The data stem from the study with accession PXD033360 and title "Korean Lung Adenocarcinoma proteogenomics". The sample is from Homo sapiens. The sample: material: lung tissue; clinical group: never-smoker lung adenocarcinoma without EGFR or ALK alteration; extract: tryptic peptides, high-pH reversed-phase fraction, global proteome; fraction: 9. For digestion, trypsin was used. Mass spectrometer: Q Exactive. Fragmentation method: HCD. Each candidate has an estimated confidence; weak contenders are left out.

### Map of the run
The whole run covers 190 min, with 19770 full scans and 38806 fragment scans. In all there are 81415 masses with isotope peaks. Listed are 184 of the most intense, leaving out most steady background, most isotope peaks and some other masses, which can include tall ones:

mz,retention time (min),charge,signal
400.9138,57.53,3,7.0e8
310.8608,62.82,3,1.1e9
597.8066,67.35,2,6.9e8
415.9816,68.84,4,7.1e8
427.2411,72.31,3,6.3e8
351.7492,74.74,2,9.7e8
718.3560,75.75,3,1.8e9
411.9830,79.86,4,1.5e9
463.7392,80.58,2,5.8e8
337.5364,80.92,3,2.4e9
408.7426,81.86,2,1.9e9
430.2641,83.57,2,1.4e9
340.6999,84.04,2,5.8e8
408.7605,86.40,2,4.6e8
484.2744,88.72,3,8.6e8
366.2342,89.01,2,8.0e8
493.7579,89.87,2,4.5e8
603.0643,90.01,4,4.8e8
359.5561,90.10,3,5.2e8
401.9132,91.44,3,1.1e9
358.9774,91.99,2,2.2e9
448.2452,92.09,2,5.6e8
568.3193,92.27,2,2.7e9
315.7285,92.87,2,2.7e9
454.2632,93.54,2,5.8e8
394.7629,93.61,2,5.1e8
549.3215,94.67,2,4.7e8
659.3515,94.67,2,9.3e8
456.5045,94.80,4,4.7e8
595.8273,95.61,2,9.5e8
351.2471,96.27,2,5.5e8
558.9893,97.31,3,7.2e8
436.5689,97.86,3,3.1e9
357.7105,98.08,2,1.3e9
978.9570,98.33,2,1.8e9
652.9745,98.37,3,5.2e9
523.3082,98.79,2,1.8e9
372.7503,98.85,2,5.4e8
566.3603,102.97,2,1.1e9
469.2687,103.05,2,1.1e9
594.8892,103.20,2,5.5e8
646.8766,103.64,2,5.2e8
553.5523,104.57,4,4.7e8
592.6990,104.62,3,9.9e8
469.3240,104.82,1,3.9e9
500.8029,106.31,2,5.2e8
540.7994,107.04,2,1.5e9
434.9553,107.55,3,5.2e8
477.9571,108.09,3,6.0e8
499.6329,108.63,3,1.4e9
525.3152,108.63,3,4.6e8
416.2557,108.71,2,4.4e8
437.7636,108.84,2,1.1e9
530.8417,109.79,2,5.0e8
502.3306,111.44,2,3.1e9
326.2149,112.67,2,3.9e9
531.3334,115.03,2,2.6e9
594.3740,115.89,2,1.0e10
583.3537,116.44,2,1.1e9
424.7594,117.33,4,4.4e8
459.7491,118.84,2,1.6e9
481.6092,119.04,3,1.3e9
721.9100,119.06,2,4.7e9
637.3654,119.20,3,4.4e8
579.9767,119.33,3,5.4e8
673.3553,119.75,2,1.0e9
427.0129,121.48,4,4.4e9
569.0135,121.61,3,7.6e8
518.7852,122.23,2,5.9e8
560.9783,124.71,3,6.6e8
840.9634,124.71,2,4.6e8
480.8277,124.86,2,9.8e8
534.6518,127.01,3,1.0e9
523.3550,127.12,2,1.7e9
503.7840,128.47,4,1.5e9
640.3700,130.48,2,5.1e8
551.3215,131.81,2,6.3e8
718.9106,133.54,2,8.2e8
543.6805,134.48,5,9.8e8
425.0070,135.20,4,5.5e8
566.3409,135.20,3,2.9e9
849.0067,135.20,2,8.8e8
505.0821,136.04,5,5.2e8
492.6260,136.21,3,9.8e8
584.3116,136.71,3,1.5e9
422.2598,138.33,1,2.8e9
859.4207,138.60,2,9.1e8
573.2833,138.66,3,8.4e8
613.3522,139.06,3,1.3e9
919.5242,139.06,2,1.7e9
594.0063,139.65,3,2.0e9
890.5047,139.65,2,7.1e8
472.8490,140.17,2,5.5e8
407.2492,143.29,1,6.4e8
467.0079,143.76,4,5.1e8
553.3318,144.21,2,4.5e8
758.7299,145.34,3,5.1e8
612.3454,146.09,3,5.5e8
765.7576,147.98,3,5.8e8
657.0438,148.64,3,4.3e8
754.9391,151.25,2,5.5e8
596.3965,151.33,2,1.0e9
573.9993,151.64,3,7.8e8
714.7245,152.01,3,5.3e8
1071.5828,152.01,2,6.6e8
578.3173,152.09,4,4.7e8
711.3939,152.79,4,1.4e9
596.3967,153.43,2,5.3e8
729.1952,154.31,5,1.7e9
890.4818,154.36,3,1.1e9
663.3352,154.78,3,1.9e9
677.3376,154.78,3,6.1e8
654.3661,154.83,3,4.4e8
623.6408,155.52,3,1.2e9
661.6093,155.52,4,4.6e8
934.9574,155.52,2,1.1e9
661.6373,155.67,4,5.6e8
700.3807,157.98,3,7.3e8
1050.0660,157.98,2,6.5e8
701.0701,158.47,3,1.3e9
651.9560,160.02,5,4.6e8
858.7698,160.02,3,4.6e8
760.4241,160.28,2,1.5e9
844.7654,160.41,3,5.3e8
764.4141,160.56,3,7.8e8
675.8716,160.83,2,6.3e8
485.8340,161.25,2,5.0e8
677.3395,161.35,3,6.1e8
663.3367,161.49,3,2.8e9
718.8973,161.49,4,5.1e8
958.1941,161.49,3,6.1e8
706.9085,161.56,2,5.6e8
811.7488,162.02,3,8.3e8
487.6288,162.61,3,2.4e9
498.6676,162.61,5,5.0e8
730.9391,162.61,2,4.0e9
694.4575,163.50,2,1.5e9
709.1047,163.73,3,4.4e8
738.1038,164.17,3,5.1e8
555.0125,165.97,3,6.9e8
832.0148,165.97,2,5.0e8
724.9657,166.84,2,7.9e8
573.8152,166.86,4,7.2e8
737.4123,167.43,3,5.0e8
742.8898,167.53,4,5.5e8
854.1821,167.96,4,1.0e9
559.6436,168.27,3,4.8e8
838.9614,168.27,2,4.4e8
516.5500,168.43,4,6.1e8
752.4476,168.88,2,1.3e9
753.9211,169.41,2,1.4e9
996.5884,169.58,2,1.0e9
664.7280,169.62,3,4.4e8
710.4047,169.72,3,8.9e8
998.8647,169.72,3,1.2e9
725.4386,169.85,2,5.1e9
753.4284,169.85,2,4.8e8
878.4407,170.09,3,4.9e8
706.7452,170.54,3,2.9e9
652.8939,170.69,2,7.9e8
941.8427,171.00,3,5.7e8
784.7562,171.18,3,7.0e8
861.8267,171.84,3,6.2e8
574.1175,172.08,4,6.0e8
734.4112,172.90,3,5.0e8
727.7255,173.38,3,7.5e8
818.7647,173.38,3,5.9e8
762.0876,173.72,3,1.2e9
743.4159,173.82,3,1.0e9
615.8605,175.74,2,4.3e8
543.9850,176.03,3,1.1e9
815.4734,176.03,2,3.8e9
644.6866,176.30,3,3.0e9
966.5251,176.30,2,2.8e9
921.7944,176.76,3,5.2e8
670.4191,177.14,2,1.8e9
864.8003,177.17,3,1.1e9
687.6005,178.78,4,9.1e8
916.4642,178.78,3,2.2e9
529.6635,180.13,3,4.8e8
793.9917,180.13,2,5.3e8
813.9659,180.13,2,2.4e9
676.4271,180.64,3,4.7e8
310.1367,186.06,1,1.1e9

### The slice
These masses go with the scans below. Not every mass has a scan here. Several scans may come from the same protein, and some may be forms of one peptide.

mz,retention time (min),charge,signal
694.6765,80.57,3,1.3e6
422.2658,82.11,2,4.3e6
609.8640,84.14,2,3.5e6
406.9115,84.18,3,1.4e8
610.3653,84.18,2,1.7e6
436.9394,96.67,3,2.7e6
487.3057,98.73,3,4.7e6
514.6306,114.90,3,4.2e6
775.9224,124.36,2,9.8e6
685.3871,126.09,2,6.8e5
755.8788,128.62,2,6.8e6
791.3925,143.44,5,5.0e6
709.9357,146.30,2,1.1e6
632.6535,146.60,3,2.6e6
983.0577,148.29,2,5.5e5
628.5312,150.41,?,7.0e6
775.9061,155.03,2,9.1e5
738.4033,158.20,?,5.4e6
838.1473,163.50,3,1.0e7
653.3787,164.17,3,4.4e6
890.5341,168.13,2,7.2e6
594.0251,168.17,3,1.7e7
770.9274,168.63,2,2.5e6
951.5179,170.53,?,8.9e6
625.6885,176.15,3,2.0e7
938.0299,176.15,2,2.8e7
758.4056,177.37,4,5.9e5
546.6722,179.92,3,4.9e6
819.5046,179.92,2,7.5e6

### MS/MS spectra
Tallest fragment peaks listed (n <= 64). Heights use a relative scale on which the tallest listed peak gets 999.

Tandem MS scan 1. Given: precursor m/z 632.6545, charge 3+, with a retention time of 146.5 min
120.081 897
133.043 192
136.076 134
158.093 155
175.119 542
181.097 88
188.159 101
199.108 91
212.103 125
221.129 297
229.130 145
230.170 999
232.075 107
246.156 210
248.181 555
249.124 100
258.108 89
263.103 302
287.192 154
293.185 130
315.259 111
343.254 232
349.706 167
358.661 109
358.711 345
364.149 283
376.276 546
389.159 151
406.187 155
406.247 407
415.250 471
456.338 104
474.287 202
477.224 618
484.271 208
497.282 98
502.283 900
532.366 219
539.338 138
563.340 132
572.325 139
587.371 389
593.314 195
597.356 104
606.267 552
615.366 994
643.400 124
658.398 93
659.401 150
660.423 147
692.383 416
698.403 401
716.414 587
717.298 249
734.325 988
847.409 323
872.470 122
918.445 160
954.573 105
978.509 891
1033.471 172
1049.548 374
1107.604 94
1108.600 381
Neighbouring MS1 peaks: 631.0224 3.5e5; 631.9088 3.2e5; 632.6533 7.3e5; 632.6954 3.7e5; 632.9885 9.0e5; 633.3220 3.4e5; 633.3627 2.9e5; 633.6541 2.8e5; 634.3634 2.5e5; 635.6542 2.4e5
Assigned peaks:
175.119  y1 +R
246.156  y2 +A
406.187  y3 +C(cam)
477.224  y4 +A
606.267  y5 +E
734.325  y6 +Q
847.409  y7 +I
918.445  y8 +A
1033.471  y9 +D
287.192  b1 +(tmt)-G
415.250  b2 +Q
502.283  b3 +S
615.366  b4 +I
716.414  b5 +T
978.509  b7 +FD
1049.548  b8 +A
158.093  y1-NH3
229.130  y2-NH3
389.159  y3-NH3
717.298  y6-NH3
358.661  y6-H2O++
484.271  b3-H2O
597.356  b4-H2O
698.403  b5-H2O
474.287  a3
587.371  a4
221.129  internal TF-CO
232.075  internal AC(cam)
249.124  internal TF
258.108  internal QE
263.103  internal FD
364.149  internal TFD
120.081  F immonium
133.043  C(cam) immonium
230.170  cleaved tag
Peptide: (tmt)-GQSITFDAIQEAC(cam)AR (0.99)
From: Pulmonary surfactant-associated protein A1 (SFTPA1, Q8IWL2) (or a close relative)

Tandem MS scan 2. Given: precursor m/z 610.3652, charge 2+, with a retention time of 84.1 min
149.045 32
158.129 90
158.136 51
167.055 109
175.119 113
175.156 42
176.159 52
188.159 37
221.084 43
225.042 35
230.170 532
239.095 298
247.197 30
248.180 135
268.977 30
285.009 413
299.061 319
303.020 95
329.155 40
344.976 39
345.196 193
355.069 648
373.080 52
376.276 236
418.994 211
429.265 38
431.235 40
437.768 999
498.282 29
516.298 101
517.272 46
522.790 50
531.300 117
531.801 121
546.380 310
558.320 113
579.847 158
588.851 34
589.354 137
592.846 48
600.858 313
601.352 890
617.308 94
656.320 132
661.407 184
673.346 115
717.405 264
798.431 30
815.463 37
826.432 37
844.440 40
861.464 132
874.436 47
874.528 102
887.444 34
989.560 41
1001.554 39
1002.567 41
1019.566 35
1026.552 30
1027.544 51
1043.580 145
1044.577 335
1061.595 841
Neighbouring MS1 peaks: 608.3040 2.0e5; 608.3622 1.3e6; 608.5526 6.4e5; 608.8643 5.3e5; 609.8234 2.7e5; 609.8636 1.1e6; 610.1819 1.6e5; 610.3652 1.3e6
Assigned peaks:
376.276  y1 +K(tmt)
546.380  y3 +GL
661.407  y4 +D
874.528  y6 +GR
437.768  y6++
345.196  b1 +(tmt)-D
558.320  b3 +GR
673.346  b4 +D
656.320  b4-NH3
600.858  precursor-H2O++
601.352  precursor-NH3++
329.155  internal GRD
230.170  cleaved tag
Peptide: (tmt)-DGRDGLK(tmt) as its M+1 isotope (0.70)
From: Pulmonary surfactant-associated protein A1 (SFTPA1, Q8IWL2), if the peptide is right

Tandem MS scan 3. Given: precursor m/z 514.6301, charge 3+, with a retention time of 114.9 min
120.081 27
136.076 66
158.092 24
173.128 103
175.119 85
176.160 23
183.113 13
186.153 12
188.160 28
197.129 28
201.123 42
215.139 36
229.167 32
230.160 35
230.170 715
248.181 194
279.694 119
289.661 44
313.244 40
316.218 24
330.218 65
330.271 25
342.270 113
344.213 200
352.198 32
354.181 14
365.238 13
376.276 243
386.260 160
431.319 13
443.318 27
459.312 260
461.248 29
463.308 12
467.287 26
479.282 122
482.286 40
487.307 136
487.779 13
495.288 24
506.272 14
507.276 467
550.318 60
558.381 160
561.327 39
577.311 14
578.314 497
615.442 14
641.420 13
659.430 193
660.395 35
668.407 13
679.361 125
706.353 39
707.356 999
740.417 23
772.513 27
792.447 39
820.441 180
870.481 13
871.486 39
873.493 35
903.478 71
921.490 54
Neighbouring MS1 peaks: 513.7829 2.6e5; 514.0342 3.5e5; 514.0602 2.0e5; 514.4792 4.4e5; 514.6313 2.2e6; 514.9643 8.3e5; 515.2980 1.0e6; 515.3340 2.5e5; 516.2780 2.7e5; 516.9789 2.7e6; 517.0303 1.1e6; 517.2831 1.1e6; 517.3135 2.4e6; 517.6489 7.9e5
Assigned peaks:
376.276  y1 +K(tmt)
482.286  y6++
344.213  b1 +(tmt)-N
507.276  b2 +Y
578.314  b3 +A
707.356  b4 +E
820.441  b5 +L
921.490  b6 +T
903.478  b6-H2O
316.218  a1
479.282  a2
550.318  a3
679.361  a4
792.447  a5
197.129  internal LT-H2O
215.139  internal LT
136.076  Y immonium
230.170  cleaved tag
Peptide: (tmt)-NYAELTIMK(tmt) as its M+1 isotope (0.90)
From: CLIP-associating protein 1 (CLASP1, Q7Z460)

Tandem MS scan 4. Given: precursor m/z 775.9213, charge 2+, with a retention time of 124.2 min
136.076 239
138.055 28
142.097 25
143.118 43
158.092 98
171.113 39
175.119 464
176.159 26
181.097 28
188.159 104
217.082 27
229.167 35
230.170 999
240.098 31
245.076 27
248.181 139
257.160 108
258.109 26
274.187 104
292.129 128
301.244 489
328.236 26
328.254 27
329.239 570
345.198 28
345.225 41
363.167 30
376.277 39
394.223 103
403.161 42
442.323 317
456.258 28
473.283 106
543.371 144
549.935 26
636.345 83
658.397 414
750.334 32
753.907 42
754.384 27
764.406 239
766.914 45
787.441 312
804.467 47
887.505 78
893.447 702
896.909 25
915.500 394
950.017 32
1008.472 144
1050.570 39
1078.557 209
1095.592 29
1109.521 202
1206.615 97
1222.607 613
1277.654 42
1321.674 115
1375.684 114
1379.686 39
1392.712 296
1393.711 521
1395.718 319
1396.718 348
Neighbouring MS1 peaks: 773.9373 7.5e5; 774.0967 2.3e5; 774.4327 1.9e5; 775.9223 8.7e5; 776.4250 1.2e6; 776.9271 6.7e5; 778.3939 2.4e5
Assigned peaks:
175.119  y1 +R
274.187  y2 +V
345.225  y3 +A
473.283  y4 +Q
636.345  y5 +Y
764.406  y6 +Q
893.447  y7 +E
1008.472  y8 +D
1109.521  y9 +T
1222.607  y10 +L
329.239  b1 +(tmt)-V
442.323  b2 +L
543.371  b3 +T
658.397  b4 +D
787.441  b5 +E
915.500  b6 +Q
1078.557  b7 +Y
1206.615  b8 +Q
1277.654  b9 +A
158.092  y1-NH3
257.160  y2-NH3
456.258  y4-NH3
301.244  a1
887.505  a6
1050.570  a7
766.914  precursor-H2O++
143.118  internal AV-CO
171.113  internal AV
217.082  internal TD
240.098  internal EQ-H2O
245.076  internal DE
258.109  internal EQ
292.129  internal QY
363.167  internal YQA
136.076  Y immonium
230.170  cleaved tag
Peptide: (tmt)-VLTDEQYQAVR (0.99)
From: Apoptosis-associated speck-like protein containing a CARD (PYCARD, Q9ULZ3)

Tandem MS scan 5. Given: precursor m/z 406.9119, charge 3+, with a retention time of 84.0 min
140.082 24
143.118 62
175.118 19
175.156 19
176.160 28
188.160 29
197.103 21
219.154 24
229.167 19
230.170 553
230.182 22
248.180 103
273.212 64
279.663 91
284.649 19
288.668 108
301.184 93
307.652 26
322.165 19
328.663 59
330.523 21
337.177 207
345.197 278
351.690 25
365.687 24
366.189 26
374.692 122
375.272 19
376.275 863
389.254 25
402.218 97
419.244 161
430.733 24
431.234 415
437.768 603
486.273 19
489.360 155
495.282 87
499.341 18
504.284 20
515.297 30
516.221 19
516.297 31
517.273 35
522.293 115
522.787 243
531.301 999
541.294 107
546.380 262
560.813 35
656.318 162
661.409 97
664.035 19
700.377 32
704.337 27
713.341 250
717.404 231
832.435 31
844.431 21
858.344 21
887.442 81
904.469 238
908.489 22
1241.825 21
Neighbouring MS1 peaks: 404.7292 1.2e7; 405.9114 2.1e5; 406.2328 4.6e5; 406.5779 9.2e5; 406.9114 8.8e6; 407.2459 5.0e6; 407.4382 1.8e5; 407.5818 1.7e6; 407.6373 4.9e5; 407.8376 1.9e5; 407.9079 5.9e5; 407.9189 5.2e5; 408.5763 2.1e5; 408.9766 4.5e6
Assigned peaks:
376.275  y1 +K(tmt)
489.360  y2 +L
546.380  y3 +G
661.409  y4 +D
437.768  y6++ +GR
345.197  b1 +(tmt)-D
402.218  b2 +G
279.663  b3++ +R
337.177  b4++ +D
365.687  b5++ +G
541.294  b3-NH3
656.318  b4-NH3
328.663  b4-NH3++
713.341  b5-NH3
230.170  cleaved tag
Peptide: (tmt)-DGRDGLK(tmt) (0.99)
From: Pulmonary surfactant-associated protein A1 (SFTPA1, Q8IWL2)

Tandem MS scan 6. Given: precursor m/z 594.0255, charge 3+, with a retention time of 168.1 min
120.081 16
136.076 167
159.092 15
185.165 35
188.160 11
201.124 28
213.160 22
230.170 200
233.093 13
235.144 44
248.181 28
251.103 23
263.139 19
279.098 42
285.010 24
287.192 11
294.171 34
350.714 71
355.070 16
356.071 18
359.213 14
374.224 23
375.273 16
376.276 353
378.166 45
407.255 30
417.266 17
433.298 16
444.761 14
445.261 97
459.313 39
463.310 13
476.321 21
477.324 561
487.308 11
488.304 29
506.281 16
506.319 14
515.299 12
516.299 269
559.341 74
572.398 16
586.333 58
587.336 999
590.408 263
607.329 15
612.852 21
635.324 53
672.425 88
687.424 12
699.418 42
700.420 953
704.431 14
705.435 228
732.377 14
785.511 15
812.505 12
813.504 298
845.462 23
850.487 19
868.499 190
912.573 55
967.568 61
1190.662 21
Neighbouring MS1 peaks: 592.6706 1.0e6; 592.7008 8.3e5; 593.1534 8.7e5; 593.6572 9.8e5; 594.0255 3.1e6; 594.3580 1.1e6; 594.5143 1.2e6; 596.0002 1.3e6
Assigned peaks:
376.276  y1 +K(tmt)
477.324  y2 +T
590.408  y3 +I
705.435  y4 +D
868.499  y5 +Y
967.568  y6 +V
287.192  b1 +(tmt)-G
374.224  b2 +S
445.261  b3 +A
516.299  b4 +A
587.336  b5 +A
700.420  b6 +I
813.504  b7 +I
912.573  b8 +V
1190.662  b10 +YD
459.313  y2-H2O
572.398  y3-H2O
687.424  y4-H2O
850.487  y5-H2O
417.266  a3
488.304  a4
559.341  a5
672.425  a6
785.511  a7
185.165  internal IV-CO
213.160  internal IV
235.144  internal VY-CO
251.103  internal YD-CO
263.139  internal VY
279.098  internal YD
378.166  internal VYD
136.076  Y immonium
230.170  cleaved tag
Peptide: (tmt)-GSAAAIIVYDITK(tmt) (0.99)
From: Ras-related protein Rab-22A (RAB22A, Q9UL26)

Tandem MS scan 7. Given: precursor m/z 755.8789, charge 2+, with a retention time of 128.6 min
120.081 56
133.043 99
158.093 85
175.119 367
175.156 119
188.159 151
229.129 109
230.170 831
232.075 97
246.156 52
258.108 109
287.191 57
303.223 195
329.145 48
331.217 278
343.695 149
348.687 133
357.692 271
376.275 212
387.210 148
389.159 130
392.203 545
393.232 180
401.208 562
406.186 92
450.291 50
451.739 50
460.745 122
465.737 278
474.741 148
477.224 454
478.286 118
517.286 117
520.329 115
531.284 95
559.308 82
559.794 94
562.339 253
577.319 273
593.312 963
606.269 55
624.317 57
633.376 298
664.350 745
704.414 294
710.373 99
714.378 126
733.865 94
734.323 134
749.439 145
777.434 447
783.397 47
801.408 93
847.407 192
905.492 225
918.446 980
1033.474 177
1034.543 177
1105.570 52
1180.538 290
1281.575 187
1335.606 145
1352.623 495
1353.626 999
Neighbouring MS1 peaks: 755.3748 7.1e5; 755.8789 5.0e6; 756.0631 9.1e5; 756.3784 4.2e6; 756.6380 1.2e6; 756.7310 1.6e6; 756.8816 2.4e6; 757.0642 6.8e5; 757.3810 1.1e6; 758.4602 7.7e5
Compared with scan 1, the neutral mass is about 385.20 Da lighter. The peaks in common include scan 1's y2, y3, y4, y5, y6, y7, y8 and y9. Moved by the same mass: that scan's b5 to 331.217 (b1 here), b7 to 593.312 (b3 here), b8 to 664.350 (b4 here).
Assigned peaks:
175.119  y1 +R
246.156  y2 +A
406.186  y3 +C(cam)
477.224  y4 +A
606.269  y5 +E
734.323  y6 +Q
847.407  y7 +I
918.446  y8 +A
1033.474  y9 +D
1180.538  y10 +F
331.217  b1 +(tmt)-T
478.286  b2 +F
593.312  b3 +D
664.350  b4 +A
777.434  b5 +I
905.492  b6 +Q
1034.543  b7 +E
1105.570  b8 +A
158.093  y1-NH3
229.129  y2-NH3
389.159  y3-NH3
303.223  a1
450.291  a2
749.439  a5
232.075  internal AC(cam)
258.108  internal QE
329.145  internal QEA
120.081  F immonium
133.043  C(cam) immonium
230.170  cleaved tag
Peptide: (tmt)-TFDAIQEAC(cam)AR (0.99)
From: Pulmonary surfactant-associated protein A1 (SFTPA1, Q8IWL2) (or a close relative)

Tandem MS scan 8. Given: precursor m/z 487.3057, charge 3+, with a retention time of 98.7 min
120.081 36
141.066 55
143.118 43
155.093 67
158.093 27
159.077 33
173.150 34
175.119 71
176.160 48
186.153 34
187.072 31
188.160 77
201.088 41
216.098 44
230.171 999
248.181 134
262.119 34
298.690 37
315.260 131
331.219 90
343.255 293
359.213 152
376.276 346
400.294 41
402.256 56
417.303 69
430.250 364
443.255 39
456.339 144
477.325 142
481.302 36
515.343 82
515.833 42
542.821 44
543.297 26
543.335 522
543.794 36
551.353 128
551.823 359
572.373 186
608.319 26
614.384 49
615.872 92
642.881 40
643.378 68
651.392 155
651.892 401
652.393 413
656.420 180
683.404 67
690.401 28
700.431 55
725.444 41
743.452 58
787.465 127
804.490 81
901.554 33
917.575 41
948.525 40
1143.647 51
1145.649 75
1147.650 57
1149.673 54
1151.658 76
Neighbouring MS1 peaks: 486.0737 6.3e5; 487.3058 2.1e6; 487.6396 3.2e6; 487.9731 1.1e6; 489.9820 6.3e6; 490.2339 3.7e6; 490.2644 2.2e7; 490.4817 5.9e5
Assigned peaks:
376.276  y1 +K(tmt)
804.490  y5
917.575  y6 +I
515.833  y7++ +L
551.353  y8++ +A
359.213  b1 +(tmt)-E
430.250  b2 +A
543.335  b3 +L
656.420  b4 +I
743.452  b5 +S
542.821  b8++ +QGR
572.373  y3-NH3
700.431  y4-NH3
787.465  y5-NH3
725.444  b5-H2O
331.219  a1
402.256  a2
515.343  a3
481.302  precursor-H2O+++
230.171  cleaved tag
Peptide: (tmt)-EALISQGRK(tmt) (0.99)
From: Coiled-coil domain-containing protein 127 (CCDC127, Q96BQ5)

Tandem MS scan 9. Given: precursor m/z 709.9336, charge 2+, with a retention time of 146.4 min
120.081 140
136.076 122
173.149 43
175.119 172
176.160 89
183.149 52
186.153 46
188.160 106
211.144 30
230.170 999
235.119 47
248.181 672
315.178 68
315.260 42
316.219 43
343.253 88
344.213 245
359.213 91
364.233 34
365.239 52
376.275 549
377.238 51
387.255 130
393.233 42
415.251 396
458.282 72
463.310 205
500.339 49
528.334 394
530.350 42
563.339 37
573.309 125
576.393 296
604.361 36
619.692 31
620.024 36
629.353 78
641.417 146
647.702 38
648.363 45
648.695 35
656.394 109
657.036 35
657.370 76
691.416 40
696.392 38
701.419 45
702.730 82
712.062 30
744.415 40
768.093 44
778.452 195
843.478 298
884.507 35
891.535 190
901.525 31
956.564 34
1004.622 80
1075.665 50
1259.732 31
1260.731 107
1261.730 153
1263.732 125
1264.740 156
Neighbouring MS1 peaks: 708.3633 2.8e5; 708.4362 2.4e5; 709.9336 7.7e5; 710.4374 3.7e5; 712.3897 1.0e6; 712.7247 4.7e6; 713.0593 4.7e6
Assigned peaks:
376.275  y1 +K(tmt)
463.310  y2 +S
576.393  y3 +I
691.416  y4 +D
778.452  y5 +S
891.535  y6 +L
1004.622  y7 +L
1075.665  y8 +A
344.213  b1 +(tmt)-N
415.251  b2 +A
528.334  b3 +L
641.417  b4 +L
843.478  b6 +SD
956.564  b7 +I
316.219  a1
387.255  a2
500.339  a3
701.419  precursor-NH3++
230.170  cleaved tag
Peptide: (tmt)-NALLSDISK(tmt) (0.99)
From: WAS/WASL-interacting protein family member 1 (WIPF1, O43516)

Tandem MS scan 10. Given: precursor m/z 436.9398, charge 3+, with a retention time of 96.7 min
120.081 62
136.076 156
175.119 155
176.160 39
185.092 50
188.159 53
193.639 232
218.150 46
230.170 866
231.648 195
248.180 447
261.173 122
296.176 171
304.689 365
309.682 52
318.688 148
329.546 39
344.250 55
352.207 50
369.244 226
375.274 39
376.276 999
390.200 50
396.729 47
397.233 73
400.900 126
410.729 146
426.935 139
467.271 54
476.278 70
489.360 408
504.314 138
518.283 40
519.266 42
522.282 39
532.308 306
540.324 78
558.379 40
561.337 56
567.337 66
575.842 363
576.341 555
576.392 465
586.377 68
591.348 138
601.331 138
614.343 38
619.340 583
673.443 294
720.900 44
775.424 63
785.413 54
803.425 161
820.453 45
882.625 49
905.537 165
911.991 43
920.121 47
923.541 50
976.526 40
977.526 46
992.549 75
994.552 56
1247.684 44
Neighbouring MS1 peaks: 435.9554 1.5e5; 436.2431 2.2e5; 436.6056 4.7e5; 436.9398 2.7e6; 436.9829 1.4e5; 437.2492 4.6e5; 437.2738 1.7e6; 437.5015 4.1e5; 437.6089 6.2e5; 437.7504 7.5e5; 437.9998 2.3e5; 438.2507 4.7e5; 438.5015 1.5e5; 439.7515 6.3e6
Assigned peaks:
376.276  y1 +K(tmt)
489.360  y2 +L
576.392  y3 +S
673.443  y4 +P
923.541  y6 +YS
193.639  b1++ +(tmt)-R
318.688  b3++ +YS
820.453  b5 +PS
410.729  b5++
467.271  b6++ +L
558.379  y3-H2O
905.537  y6-H2O
532.308  b2-NH3
619.340  b3-NH3
309.682  b3-H2O++
803.425  b5-NH3
185.092  internal SP
136.076  Y immonium
230.170  cleaved tag
Peptide: (tmt)-RYSPSLK(tmt) (0.90) / (tmt)-RSYPSLK(tmt) (0.05)
The fragments do not clearly separate these candidates.
From: Immunoglobulin heavy variable 2-5 (IGHV2-5, P01817)

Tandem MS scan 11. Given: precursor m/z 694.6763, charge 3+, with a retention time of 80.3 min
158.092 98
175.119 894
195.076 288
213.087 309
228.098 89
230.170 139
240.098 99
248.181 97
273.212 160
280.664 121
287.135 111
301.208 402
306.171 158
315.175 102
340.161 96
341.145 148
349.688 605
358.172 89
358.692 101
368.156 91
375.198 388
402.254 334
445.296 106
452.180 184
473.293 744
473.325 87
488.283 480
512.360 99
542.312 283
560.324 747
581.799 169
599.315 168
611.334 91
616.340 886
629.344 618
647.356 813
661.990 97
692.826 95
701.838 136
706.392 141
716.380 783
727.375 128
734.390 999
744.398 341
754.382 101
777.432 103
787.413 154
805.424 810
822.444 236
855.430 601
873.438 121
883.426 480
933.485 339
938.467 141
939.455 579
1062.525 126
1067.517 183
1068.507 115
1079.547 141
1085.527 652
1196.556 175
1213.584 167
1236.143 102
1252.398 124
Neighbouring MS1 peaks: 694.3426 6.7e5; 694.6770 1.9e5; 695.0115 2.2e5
Assigned peaks:
175.119  y1 +R
375.198  y3 +AE
488.283  y4 +L
616.340  y5 +Q
744.398  y6 +Q
873.438  y7 +E
301.208  b1 +(tmt)-A
402.254  b2 +T
473.293  b3 +A
560.324  b4 +S
647.356  b5 +S
734.390  b6 +S
805.424  b7 +A
933.485  b8 +Q
1062.525  b9 +E
158.092  y1-NH3
287.135  y2-NH3
358.172  y3-NH3
599.315  y5-NH3
727.375  y6-NH3
855.430  y7-H2O
1085.527  y9-CH4SO
1213.584  y10-CH4SO
542.312  b4-H2O
629.344  b5-H2O
716.380  b6-H2O
787.413  b7-H2O
273.212  a1
445.296  a3
706.392  a6
777.432  a7
230.170  cleaved tag
Peptide: (tmt)-ATASSSAQEM(ox)EQQLAER (0.90)
From: COP9 signalosome complex subunit 7b (COPS7B, Q9H9Q2)

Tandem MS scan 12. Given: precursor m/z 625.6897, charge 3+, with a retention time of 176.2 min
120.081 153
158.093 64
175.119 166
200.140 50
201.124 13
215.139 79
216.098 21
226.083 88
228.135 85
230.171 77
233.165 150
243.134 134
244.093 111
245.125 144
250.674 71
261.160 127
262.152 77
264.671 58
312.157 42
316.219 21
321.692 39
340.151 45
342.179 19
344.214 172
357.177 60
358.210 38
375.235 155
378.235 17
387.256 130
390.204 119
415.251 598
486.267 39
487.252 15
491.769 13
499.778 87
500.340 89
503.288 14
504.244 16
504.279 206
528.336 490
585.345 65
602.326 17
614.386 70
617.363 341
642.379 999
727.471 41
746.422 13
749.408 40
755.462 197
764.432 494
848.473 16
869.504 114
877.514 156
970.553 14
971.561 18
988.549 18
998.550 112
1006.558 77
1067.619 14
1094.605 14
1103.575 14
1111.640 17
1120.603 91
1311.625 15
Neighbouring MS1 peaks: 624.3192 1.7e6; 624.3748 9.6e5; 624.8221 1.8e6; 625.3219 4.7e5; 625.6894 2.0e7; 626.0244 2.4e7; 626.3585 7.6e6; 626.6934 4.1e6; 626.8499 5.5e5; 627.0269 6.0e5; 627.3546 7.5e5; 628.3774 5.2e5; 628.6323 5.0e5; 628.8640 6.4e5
Assigned peaks:
175.119  y1 +R
262.152  y2 +S
375.235  y3 +I
504.279  y4 +E
617.363  y5 +I
764.432  y6 +F
877.514  y7 +L
1006.558  y8 +E
1120.603  y9 +N
344.214  b1 +(tmt)-N
415.251  b2 +A
528.336  b3 +I
642.379  b4 +N
755.462  b5 +I
869.504  b6 +N
998.550  b7 +E
1111.640  b8 +L
158.093  y1-NH3
245.125  y2-NH3
358.210  y3-NH3
486.267  y4-H2O
487.252  y4-NH3
746.422  y6-H2O
988.549  y8-H2O
1103.575  y9-NH3
1094.605  b8-NH3
316.219  a1
387.256  a2
500.340  a3
614.386  a4
727.471  a5
970.553  a7
200.140  internal IN-CO
201.124  internal IS
215.139  internal EL-CO
216.098  internal NE-CO
226.083  internal NE-H2O
228.135  internal IN
233.165  internal LF-CO
243.134  internal EL
244.093  internal NE
261.160  internal LF
342.179  internal NIN
357.177  internal INE
390.204  internal ELF
503.288  internal ELFI
504.244  internal NELF
120.081  F immonium
230.171  cleaved tag
Peptide: (tmt)-NAININELFIEISR (0.99)
From: Ras-related protein Rab-22A (RAB22A, Q9UL26)

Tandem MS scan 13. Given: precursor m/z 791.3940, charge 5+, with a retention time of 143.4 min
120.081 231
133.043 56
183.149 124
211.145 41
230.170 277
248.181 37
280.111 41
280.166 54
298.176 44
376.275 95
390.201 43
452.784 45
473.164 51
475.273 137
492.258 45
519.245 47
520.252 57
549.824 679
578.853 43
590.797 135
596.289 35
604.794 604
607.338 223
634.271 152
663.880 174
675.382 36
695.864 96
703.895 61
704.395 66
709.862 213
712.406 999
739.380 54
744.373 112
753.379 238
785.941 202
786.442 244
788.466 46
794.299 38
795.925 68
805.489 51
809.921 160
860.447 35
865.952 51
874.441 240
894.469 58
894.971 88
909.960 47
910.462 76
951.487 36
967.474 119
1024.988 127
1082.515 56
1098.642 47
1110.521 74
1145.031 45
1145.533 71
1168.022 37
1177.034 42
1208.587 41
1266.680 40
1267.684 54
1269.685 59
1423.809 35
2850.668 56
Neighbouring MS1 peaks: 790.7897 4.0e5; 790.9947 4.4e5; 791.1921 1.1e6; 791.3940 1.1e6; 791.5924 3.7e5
Assigned peaks:
376.275  y1 +K(tmt)
805.489  y4 +LC(cam)R
452.784  y5++ +V
1098.642  y7 +GH
549.824  y7++
607.338  y8++ +D
663.880  y9++ +L
1423.809  y10 +P
712.406  y10++
475.273  y10+++
785.941  y11++ +F
865.952  y12++ +C(cam)
894.469  y13++ +G
951.487  y14++ +N
390.201  b1 +(tmt)-C(cam)
519.245  b2 +E
634.271  b3 +D
794.299  b4 +C(cam)
1208.587  b6 +GK(tmt)
604.794  b6++
709.862  b8++ +PL
753.379  b9++ +S
809.921  b10++ +I
874.441  b11++ +E
909.960  b12++ +A
967.474  b13++ +D
1024.988  b14++ +D
1110.521  b16++ +NG
675.382  y3-NH3
788.466  y4-NH3
703.895  y10-NH3++
744.373  b9-H2O++
183.149  internal PL-CO
211.145  internal PL
280.166  internal PLS-H2O
298.176  internal PLS
520.252  internal PLDGH
120.081  F immonium
133.043  C(cam) immonium
230.170  cleaved tag
704.395  y10-NH3++ isotope
786.442  y11++ isotope
894.971  y13++ isotope
910.462  b12++ isotope
Peptide: (tmt)-C(cam)EDC(cam)GK(tmt)PLSIEADDNGC(cam)FPLDGHVLC(cam)RK(tmt) as its M+3 isotope (0.99)
From: Zyxin (ZYX, Q15942)

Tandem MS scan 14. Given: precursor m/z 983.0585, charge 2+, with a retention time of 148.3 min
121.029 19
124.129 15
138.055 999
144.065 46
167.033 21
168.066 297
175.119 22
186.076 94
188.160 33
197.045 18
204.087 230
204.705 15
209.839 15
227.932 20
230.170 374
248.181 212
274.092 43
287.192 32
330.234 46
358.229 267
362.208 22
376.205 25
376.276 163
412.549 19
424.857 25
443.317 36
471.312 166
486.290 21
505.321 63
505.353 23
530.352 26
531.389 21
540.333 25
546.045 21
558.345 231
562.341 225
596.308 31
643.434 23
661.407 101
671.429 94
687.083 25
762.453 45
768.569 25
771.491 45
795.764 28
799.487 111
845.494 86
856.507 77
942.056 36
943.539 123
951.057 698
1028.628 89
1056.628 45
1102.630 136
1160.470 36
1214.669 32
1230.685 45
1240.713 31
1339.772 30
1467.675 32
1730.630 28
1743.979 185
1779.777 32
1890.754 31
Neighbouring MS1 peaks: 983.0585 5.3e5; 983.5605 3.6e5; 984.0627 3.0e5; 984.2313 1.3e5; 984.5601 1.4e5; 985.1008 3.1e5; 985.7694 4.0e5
Assigned peaks:
376.276  y1 +K(tmt)
505.321  y2 +E
562.341  y3 +G
661.407  y4 +V
762.453  y5 +T
287.192  b1 +(tmt)-G
358.229  b2 +A
471.312  b3 +L
558.345  b4 +S
671.429  b5 +L
799.487  b6 +Q
856.507  b7 +G
943.539  b8 +S
1056.628  b9 +I
845.494  y6-CH4SO
1102.630  y9-CH4SO
1230.685  y10-CH4SO
540.333  b4-H2O
1240.713  b11-CH4SO
1339.772  b12-CH4SO
330.234  a2
443.317  a3
530.352  a4
643.434  a5
771.491  a6
1028.628  a9
951.057  precursor-CH4SO++
230.170  cleaved tag
Peptide: (tmt)-GALSLQGSIM(ox)TVGEK(tmt) (0.99)
From: Pulmonary surfactant-associated protein A1 (SFTPA1, Q8IWL2) (or a close relative)

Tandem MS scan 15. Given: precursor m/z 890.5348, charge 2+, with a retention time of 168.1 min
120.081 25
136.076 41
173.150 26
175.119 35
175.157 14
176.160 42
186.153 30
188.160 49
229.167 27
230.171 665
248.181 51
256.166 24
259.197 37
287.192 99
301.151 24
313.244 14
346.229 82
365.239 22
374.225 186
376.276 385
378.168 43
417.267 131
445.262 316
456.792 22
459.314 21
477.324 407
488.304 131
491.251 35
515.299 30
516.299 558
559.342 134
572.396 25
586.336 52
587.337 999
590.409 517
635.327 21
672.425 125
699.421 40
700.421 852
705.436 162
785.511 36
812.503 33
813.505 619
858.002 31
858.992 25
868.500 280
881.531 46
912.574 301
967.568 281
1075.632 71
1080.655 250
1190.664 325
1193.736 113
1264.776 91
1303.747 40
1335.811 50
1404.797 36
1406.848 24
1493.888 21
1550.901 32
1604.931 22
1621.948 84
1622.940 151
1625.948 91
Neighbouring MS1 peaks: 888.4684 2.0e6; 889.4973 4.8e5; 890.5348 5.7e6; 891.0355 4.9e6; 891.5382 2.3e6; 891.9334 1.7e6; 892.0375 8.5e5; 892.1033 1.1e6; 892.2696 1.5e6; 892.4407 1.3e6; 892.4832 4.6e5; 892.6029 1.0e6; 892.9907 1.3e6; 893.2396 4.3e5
The same neutral mass as scan 6, in a different charge state and at about the same time. The peaks in common include scan 6's b8, b10, y1, y2, y3, y4, y5 and y6.
Assigned peaks:
376.276  y1 +K(tmt)
477.324  y2 +T
590.409  y3 +I
705.436  y4 +D
868.500  y5 +Y
967.568  y6 +V
1080.655  y7 +I
1193.736  y8 +I
1264.776  y9 +A
1335.811  y10 +A
1406.848  y11 +A
1493.888  y12 +S
287.192  b1 +(tmt)-G
374.225  b2 +S
445.262  b3 +A
516.299  b4 +A
587.337  b5 +A
700.421  b6 +I
813.505  b7 +I
912.574  b8 +V
1075.632  b9 +Y
1190.664  b10 +D
1303.747  b11 +I
1404.797  b12 +T
459.314  y2-H2O
572.396  y3-H2O
259.197  a1
346.229  a2
417.267  a3
488.304  a4
559.342  a5
672.425  a6
785.511  a7
881.531  precursor-H2O++
256.166  internal AAI
301.151  internal SAAA
378.168  internal VYD
491.251  internal IVYD
136.076  Y immonium
230.171  cleaved tag
Peptide: (tmt)-GSAAAIIVYDITK(tmt) (0.99)
From: Ras-related protein Rab-22A (RAB22A, Q9UL26)

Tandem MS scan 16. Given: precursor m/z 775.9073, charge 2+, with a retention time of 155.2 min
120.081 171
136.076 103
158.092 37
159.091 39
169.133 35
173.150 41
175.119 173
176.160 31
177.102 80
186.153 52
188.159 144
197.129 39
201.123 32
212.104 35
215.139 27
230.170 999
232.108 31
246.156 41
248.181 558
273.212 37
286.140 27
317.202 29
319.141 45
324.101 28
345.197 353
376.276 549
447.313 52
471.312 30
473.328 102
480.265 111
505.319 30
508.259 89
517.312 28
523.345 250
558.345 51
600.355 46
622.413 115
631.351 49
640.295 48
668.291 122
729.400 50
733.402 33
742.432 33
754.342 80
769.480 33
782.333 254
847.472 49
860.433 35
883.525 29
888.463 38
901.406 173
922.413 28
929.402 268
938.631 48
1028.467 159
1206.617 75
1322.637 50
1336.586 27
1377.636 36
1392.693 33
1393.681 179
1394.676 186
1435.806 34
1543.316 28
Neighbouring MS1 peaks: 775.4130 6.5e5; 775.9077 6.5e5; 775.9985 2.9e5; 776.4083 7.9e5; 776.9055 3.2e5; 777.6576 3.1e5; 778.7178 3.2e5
Assigned peaks:
376.276  y1 +K(tmt)
523.345  y2 +F
622.413  y3 +V
769.480  y4 +F
883.525  y5 +N
1206.617  y7 +YC(cam)
345.197  b1 +(tmt)-D
508.259  b2 +Y
668.291  b3 +C(cam)
782.333  b4 +N
929.402  b5 +F
1028.467  b6 +V
317.202  a1
480.265  a2
640.295  a3
754.342  a4
901.406  a5
324.101  internal YC(cam)
120.081  F immonium
136.076  Y immonium
230.170  cleaved tag
Peptide: (tmt)-DYC(cam)NFVFK(tmt) (0.99)
From: Phospholipase D1 (PLD1, Q13393)

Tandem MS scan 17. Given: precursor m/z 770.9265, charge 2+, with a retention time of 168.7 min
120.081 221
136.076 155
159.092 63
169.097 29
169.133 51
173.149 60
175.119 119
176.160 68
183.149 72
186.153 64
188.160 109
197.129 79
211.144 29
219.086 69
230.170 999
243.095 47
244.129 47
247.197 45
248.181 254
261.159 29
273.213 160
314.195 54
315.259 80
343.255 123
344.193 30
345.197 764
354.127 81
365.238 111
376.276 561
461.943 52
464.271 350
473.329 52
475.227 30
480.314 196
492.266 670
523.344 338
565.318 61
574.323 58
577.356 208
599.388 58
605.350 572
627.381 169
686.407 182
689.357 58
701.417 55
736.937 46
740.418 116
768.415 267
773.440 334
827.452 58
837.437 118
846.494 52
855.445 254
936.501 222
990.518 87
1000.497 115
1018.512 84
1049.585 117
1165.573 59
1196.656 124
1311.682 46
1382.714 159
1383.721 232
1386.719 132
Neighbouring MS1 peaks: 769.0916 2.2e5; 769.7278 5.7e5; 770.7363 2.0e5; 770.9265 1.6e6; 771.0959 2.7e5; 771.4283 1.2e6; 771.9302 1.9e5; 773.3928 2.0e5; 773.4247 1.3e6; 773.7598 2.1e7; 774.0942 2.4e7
Assigned peaks:
376.276  y1 +K(tmt)
523.344  y2 +F
686.407  y3 +Y
773.440  y4 +S
936.501  y5 +Y
1049.585  y6 +L
1196.656  y7 +F
345.197  b1 +(tmt)-D
492.266  b2 +F
605.350  b3 +L
768.415  b4 +Y
855.445  b5 +S
1018.512  b6 +Y
1165.573  b7 +F
837.437  b5-H2O
1000.497  b6-H2O
464.271  a2
577.356  a3
740.418  a4
827.452  a5
990.518  a6
261.159  internal FL
120.081  F immonium
136.076  Y immonium
230.170  cleaved tag
Peptide: (tmt)-DFLYSYFK(tmt) (0.99)
From: Leukotriene A-4 hydrolase (LTA4H, P09960)

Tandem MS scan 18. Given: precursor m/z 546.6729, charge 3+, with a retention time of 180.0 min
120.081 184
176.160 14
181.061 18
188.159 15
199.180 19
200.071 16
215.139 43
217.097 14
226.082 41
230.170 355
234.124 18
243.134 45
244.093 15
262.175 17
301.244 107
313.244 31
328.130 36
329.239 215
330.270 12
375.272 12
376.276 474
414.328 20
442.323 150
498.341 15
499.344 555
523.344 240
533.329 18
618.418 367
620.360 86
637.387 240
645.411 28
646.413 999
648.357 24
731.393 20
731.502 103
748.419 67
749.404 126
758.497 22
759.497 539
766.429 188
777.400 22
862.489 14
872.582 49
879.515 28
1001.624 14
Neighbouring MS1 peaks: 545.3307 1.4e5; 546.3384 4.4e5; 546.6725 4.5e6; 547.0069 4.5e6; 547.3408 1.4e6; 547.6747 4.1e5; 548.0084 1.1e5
Assigned peaks:
376.276  y1 +K(tmt)
523.344  y2 +F
262.175  y2++
637.387  y3 +N
766.429  y4 +E
879.515  y5 +I
329.239  b1 +(tmt)-V
442.323  b2 +L
499.344  b3 +G
646.413  b4 +F
759.497  b5 +L
872.582  b6 +I
1001.624  b7 +E
620.360  y3-NH3
748.419  y4-H2O
749.404  y4-NH3
862.489  y5-NH3
301.244  a1
414.328  a2
618.418  a4
731.502  a5
215.139  internal IE-CO
226.082  internal EN-H2O
243.134  internal IE
244.093  internal EN
120.081  F immonium
230.170  cleaved tag
Peptide: (tmt)-VLGFLIENFK(tmt) (0.99)
From: Vam6/Vps39-like protein (VPS39, Q96JC1)

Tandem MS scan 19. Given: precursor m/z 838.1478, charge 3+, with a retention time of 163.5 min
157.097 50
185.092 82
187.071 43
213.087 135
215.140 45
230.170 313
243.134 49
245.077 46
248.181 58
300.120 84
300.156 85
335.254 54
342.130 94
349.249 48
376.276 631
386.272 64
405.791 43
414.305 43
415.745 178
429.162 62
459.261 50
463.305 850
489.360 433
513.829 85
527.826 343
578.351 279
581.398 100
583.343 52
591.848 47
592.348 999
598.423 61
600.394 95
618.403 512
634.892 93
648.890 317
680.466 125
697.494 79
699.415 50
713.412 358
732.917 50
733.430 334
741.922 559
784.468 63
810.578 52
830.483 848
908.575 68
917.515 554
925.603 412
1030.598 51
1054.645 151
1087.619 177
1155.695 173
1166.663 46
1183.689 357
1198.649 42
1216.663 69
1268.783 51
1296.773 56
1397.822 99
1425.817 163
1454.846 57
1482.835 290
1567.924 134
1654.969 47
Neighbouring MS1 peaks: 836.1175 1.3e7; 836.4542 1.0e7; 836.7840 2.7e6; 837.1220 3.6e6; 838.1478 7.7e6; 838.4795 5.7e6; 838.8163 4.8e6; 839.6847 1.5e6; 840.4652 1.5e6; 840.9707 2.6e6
Assigned peaks:
376.276  y1 +K(tmt)
489.360  y2 +L
618.403  y3 +E
733.430  y4 +D
830.483  y5 +P
415.745  y5++
917.515  y6 +S
459.261  y6++
1030.598  y7 +I
1087.619  y8 +G
1216.663  y9 +E
386.272  b1 +(tmt)-R
598.423  b3 +LV
697.494  b4 +V
349.249  b4++
810.578  b5 +L
405.791  b5++
925.603  b6 +D
463.305  b6++
1054.645  b7 +E
527.826  b7++
1183.689  b8 +E
592.348  b8++
1296.773  b9 +L
648.890  b9++
1425.817  b10 +E
713.412  b10++
1482.835  b11 +G
741.922  b11++
600.394  y3-H2O
1198.649  y9-H2O
581.398  b3-NH3
680.466  b4-NH3
908.575  b6-NH3
1166.663  b8-NH3
583.343  b8-H2O++
732.917  b11-H2O++
1155.695  a8
1268.783  a9
1397.822  a10
1454.846  a11
157.097  internal SP-CO
185.092  internal SP
187.071  internal EG
213.087  internal PD
215.140  internal EL-CO
243.134  internal EL
245.077  internal DE
300.120  internal SPD
300.156  internal LEG
342.130  internal PDE
429.162  internal SPDE
230.170  cleaved tag
Peptide: (tmt)-RLVVLDEELEGISPDELK(tmt) (0.99)
From: Glia maturation factor beta (GMFB, P60983)

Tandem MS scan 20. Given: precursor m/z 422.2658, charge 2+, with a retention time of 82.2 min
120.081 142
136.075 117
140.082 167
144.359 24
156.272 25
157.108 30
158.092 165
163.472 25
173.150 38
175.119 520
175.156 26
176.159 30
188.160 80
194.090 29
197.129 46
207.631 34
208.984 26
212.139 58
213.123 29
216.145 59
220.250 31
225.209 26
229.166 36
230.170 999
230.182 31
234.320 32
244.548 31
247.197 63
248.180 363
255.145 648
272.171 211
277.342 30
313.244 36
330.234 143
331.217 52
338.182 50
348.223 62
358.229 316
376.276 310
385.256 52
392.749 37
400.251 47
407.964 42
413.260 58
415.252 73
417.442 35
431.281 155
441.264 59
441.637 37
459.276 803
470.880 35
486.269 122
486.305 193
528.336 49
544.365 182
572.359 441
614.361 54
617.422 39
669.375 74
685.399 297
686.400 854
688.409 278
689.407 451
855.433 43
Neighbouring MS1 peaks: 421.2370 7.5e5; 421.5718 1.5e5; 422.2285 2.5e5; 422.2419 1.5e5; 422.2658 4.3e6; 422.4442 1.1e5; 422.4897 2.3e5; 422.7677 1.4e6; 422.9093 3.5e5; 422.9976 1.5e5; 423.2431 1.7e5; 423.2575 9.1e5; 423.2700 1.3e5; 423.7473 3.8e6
Assigned peaks: nothing assigned
Peptide: unidentified

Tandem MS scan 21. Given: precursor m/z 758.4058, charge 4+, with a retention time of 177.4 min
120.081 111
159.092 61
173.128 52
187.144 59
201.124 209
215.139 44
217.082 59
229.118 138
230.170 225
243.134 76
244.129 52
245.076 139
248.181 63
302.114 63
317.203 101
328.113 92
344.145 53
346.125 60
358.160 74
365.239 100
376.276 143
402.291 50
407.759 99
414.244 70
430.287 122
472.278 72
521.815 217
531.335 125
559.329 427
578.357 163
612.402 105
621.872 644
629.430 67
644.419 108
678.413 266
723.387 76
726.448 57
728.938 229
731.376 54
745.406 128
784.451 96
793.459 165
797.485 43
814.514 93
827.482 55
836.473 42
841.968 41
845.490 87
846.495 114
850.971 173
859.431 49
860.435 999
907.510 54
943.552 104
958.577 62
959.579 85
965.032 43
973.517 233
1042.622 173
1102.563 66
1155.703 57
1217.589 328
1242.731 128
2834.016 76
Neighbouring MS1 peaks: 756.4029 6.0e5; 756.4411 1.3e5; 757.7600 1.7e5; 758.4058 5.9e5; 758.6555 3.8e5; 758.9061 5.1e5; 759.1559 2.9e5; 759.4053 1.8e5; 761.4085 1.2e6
Assigned peaks:
376.276  y1 +K(tmt)
629.430  y3 +PR
814.514  y5 +AN
407.759  y5++
943.552  y6 +E
472.278  y6++
1042.622  y7 +V
521.815  y7++
1155.703  y8 +I
578.357  y8++
1242.731  y9 +S
621.872  y9++
678.413  y10++ +I
728.938  y11++ +T
793.459  y12++ +E
850.971  y13++ +D
907.510  y14++ +L
965.032  y15++ +D
317.203  b1 +(tmt)-S
430.287  b2 +I
559.329  b3 +E
745.406  b4 +W
860.435  b5 +D
973.517  b6 +L
1102.563  b7 +E
1217.589  b8 +D
612.402  y3-NH3
726.448  y4-NH3
797.485  y5-NH3
784.451  y12-H2O++
841.968  y13-H2O++
402.291  a2
531.335  a3
173.128  internal IS-CO
187.144  internal TI-CO
201.124  internal IS
215.139  internal TI
217.082  internal ED-CO
229.118  internal DL
243.134  internal IE
245.076  internal ED
302.114  internal WD
328.113  internal DET-H2O
344.145  internal DLD
346.125  internal DET
358.160  internal DLE
159.092  W immonium
230.170  cleaved tag
Peptide: (tmt)-SIEWDLEDLDETISIVEANPRK(tmt) (0.99)
From: Syntaxin-6 (STX6, O43752)

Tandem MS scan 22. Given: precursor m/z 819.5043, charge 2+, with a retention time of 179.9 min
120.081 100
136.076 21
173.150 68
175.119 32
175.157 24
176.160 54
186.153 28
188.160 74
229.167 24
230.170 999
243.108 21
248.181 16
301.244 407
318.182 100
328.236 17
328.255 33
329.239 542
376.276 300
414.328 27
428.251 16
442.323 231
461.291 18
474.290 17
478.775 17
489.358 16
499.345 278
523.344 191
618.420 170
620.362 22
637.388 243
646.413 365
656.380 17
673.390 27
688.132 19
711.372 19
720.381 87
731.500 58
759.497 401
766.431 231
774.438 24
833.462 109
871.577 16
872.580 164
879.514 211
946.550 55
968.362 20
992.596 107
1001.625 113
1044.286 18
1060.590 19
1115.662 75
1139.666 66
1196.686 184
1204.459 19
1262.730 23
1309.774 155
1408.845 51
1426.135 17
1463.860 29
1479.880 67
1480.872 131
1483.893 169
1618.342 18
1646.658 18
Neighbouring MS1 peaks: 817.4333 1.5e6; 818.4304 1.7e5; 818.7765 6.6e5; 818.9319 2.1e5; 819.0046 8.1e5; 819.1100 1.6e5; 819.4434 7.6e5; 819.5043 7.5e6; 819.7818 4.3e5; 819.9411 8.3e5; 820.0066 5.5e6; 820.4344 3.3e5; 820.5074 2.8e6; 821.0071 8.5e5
Same neutral mass as scan 18, in a different charge state and at about the same time. Shared peaks include that scan's b5, b6, b7, y1, y2, y3, y4 and y5.
Assigned peaks:
376.276  y1 +K(tmt)
523.344  y2 +F
637.388  y3 +N
766.431  y4 +E
879.514  y5 +I
992.596  y6 +L
1139.666  y7 +F
1196.686  y8 +G
1309.774  y9 +L
329.239  b1 +(tmt)-V
442.323  b2 +L
499.345  b3 +G
646.413  b4 +F
759.497  b5 +L
872.580  b6 +I
1001.625  b7 +E
1115.662  b8 +N
1262.730  b9 +F
620.362  y3-NH3
301.244  a1
414.328  a2
618.420  a4
731.500  a5
318.182  internal LGF
120.081  F immonium
230.170  cleaved tag
Peptide: (tmt)-VLGFLIENFK(tmt) (0.99)
From: Vam6/Vps39-like protein (VPS39, Q96JC1)

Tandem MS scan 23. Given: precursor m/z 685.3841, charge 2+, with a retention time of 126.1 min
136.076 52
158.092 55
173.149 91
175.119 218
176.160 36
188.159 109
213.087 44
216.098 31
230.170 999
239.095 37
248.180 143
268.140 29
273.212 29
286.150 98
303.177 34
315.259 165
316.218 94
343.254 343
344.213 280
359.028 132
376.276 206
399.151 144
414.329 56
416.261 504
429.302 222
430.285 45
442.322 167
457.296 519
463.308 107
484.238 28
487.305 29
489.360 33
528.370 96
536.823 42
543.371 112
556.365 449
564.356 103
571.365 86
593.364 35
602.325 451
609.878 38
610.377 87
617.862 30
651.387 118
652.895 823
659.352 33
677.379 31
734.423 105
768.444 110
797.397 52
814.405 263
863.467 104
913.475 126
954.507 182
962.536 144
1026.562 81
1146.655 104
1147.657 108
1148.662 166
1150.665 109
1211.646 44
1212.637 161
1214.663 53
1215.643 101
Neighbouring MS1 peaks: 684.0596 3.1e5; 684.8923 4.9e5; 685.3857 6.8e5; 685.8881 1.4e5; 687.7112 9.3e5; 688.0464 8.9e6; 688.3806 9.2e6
Assigned peaks:
175.119  y1 +R
303.177  y2 +Q
416.261  y3 +I
602.325  y5 +AD
814.405  y7 +PD
913.475  y8 +V
1026.562  y9 +L
344.213  b1 +(tmt)-N
457.296  b2 +L
556.365  b3 +V
768.444  b5 +PD
954.507  b7 +AD
158.092  y1-NH3
286.150  y2-NH3
316.218  a1
429.302  a2
528.370  a3
399.151  internal PDAD
230.170  cleaved tag
Peptide: (tmt)-NLVPDADIQR (0.99)
From: Phytanoyl-CoA dioxygenase, peroxisomal (PHYH, O14832)

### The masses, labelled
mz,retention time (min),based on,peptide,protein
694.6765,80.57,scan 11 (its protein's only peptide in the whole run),(tmt)-ATASSSAQEM(ox)EQQLAER,COPS7B (rests on one peptide)
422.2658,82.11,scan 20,no label,-
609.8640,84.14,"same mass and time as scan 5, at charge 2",(tmt)-DGRDGLK(tmt),SFTPA1
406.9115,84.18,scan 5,(tmt)-DGRDGLK(tmt),SFTPA1
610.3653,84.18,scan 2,(tmt)-DGRDGLK(tmt) as its M+1 isotope (uncertain),"SFTPA1, if the peptide is right"
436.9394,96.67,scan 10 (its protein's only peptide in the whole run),(tmt)-RYSPSLK(tmt),IGHV2-5 (rests on one peptide)
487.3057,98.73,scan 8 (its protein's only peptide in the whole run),(tmt)-EALISQGRK(tmt),CCDC127 (rests on one peptide)
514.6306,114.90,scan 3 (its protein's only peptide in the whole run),(tmt)-NYAELTIMK(tmt) as its M+1 isotope,CLASP1 (rests on one peptide)
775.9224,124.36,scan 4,(tmt)-VLTDEQYQAVR,PYCARD
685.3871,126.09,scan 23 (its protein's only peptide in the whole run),(tmt)-NLVPDADIQR,PHYH (rests on one peptide)
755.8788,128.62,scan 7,(tmt)-TFDAIQEAC(cam)AR,SFTPA1 (or a close relative)
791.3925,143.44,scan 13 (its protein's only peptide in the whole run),(tmt)-C(cam)EDC(cam)GK(tmt)PLSIEADDNGC(cam)FPLDGHVLC(cam)RK(tmt) as its M+3 isotope,ZYX (rests on one peptide)
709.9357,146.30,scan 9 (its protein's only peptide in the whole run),(tmt)-NALLSDISK(tmt),WIPF1 (rests on one peptide)
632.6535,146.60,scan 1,(tmt)-GQSITFDAIQEAC(cam)AR,SFTPA1 (or a close relative)
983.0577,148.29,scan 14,(tmt)-GALSLQGSIM(ox)TVGEK(tmt),SFTPA1 (or a close relative)
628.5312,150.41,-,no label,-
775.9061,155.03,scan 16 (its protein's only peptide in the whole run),(tmt)-DYC(cam)NFVFK(tmt),PLD1 (rests on one peptide)
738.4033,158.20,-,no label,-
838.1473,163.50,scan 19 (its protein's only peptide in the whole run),(tmt)-RLVVLDEELEGISPDELK(tmt),GMFB (rests on one peptide)
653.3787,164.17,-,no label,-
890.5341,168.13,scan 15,(tmt)-GSAAAIIVYDITK(tmt),RAB22A
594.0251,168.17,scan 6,(tmt)-GSAAAIIVYDITK(tmt),RAB22A
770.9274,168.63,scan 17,(tmt)-DFLYSYFK(tmt),LTA4H
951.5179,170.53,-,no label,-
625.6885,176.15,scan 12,(tmt)-NAININELFIEISR,RAB22A
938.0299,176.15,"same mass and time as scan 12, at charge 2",(tmt)-NAININELFIEISR,RAB22A
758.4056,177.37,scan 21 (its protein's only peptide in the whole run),(tmt)-SIEWDLEDLDETISIVEANPRK(tmt),STX6 (rests on one peptide)
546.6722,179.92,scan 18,(tmt)-VLGFLIENFK(tmt),VPS39
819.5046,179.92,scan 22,(tmt)-VLGFLIENFK(tmt),VPS39

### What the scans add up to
- Scans 1, 5, 7 and 14: 4 peptides of Pulmonary surfactant-associated protein A1 (SFTPA1, Q8IWL2). These scans cover residues 45-51, 123-137 and 143-157 of its 248 residues. 3 of the peptides could also come from a close relative. Scan 2 may belong here too.
- Scans 6, 12 and 15: 2 peptides of Ras-related protein Rab-22A (RAB22A, Q9UL26). These scans cover residues 77-89 and 151-164 of its 194 residues.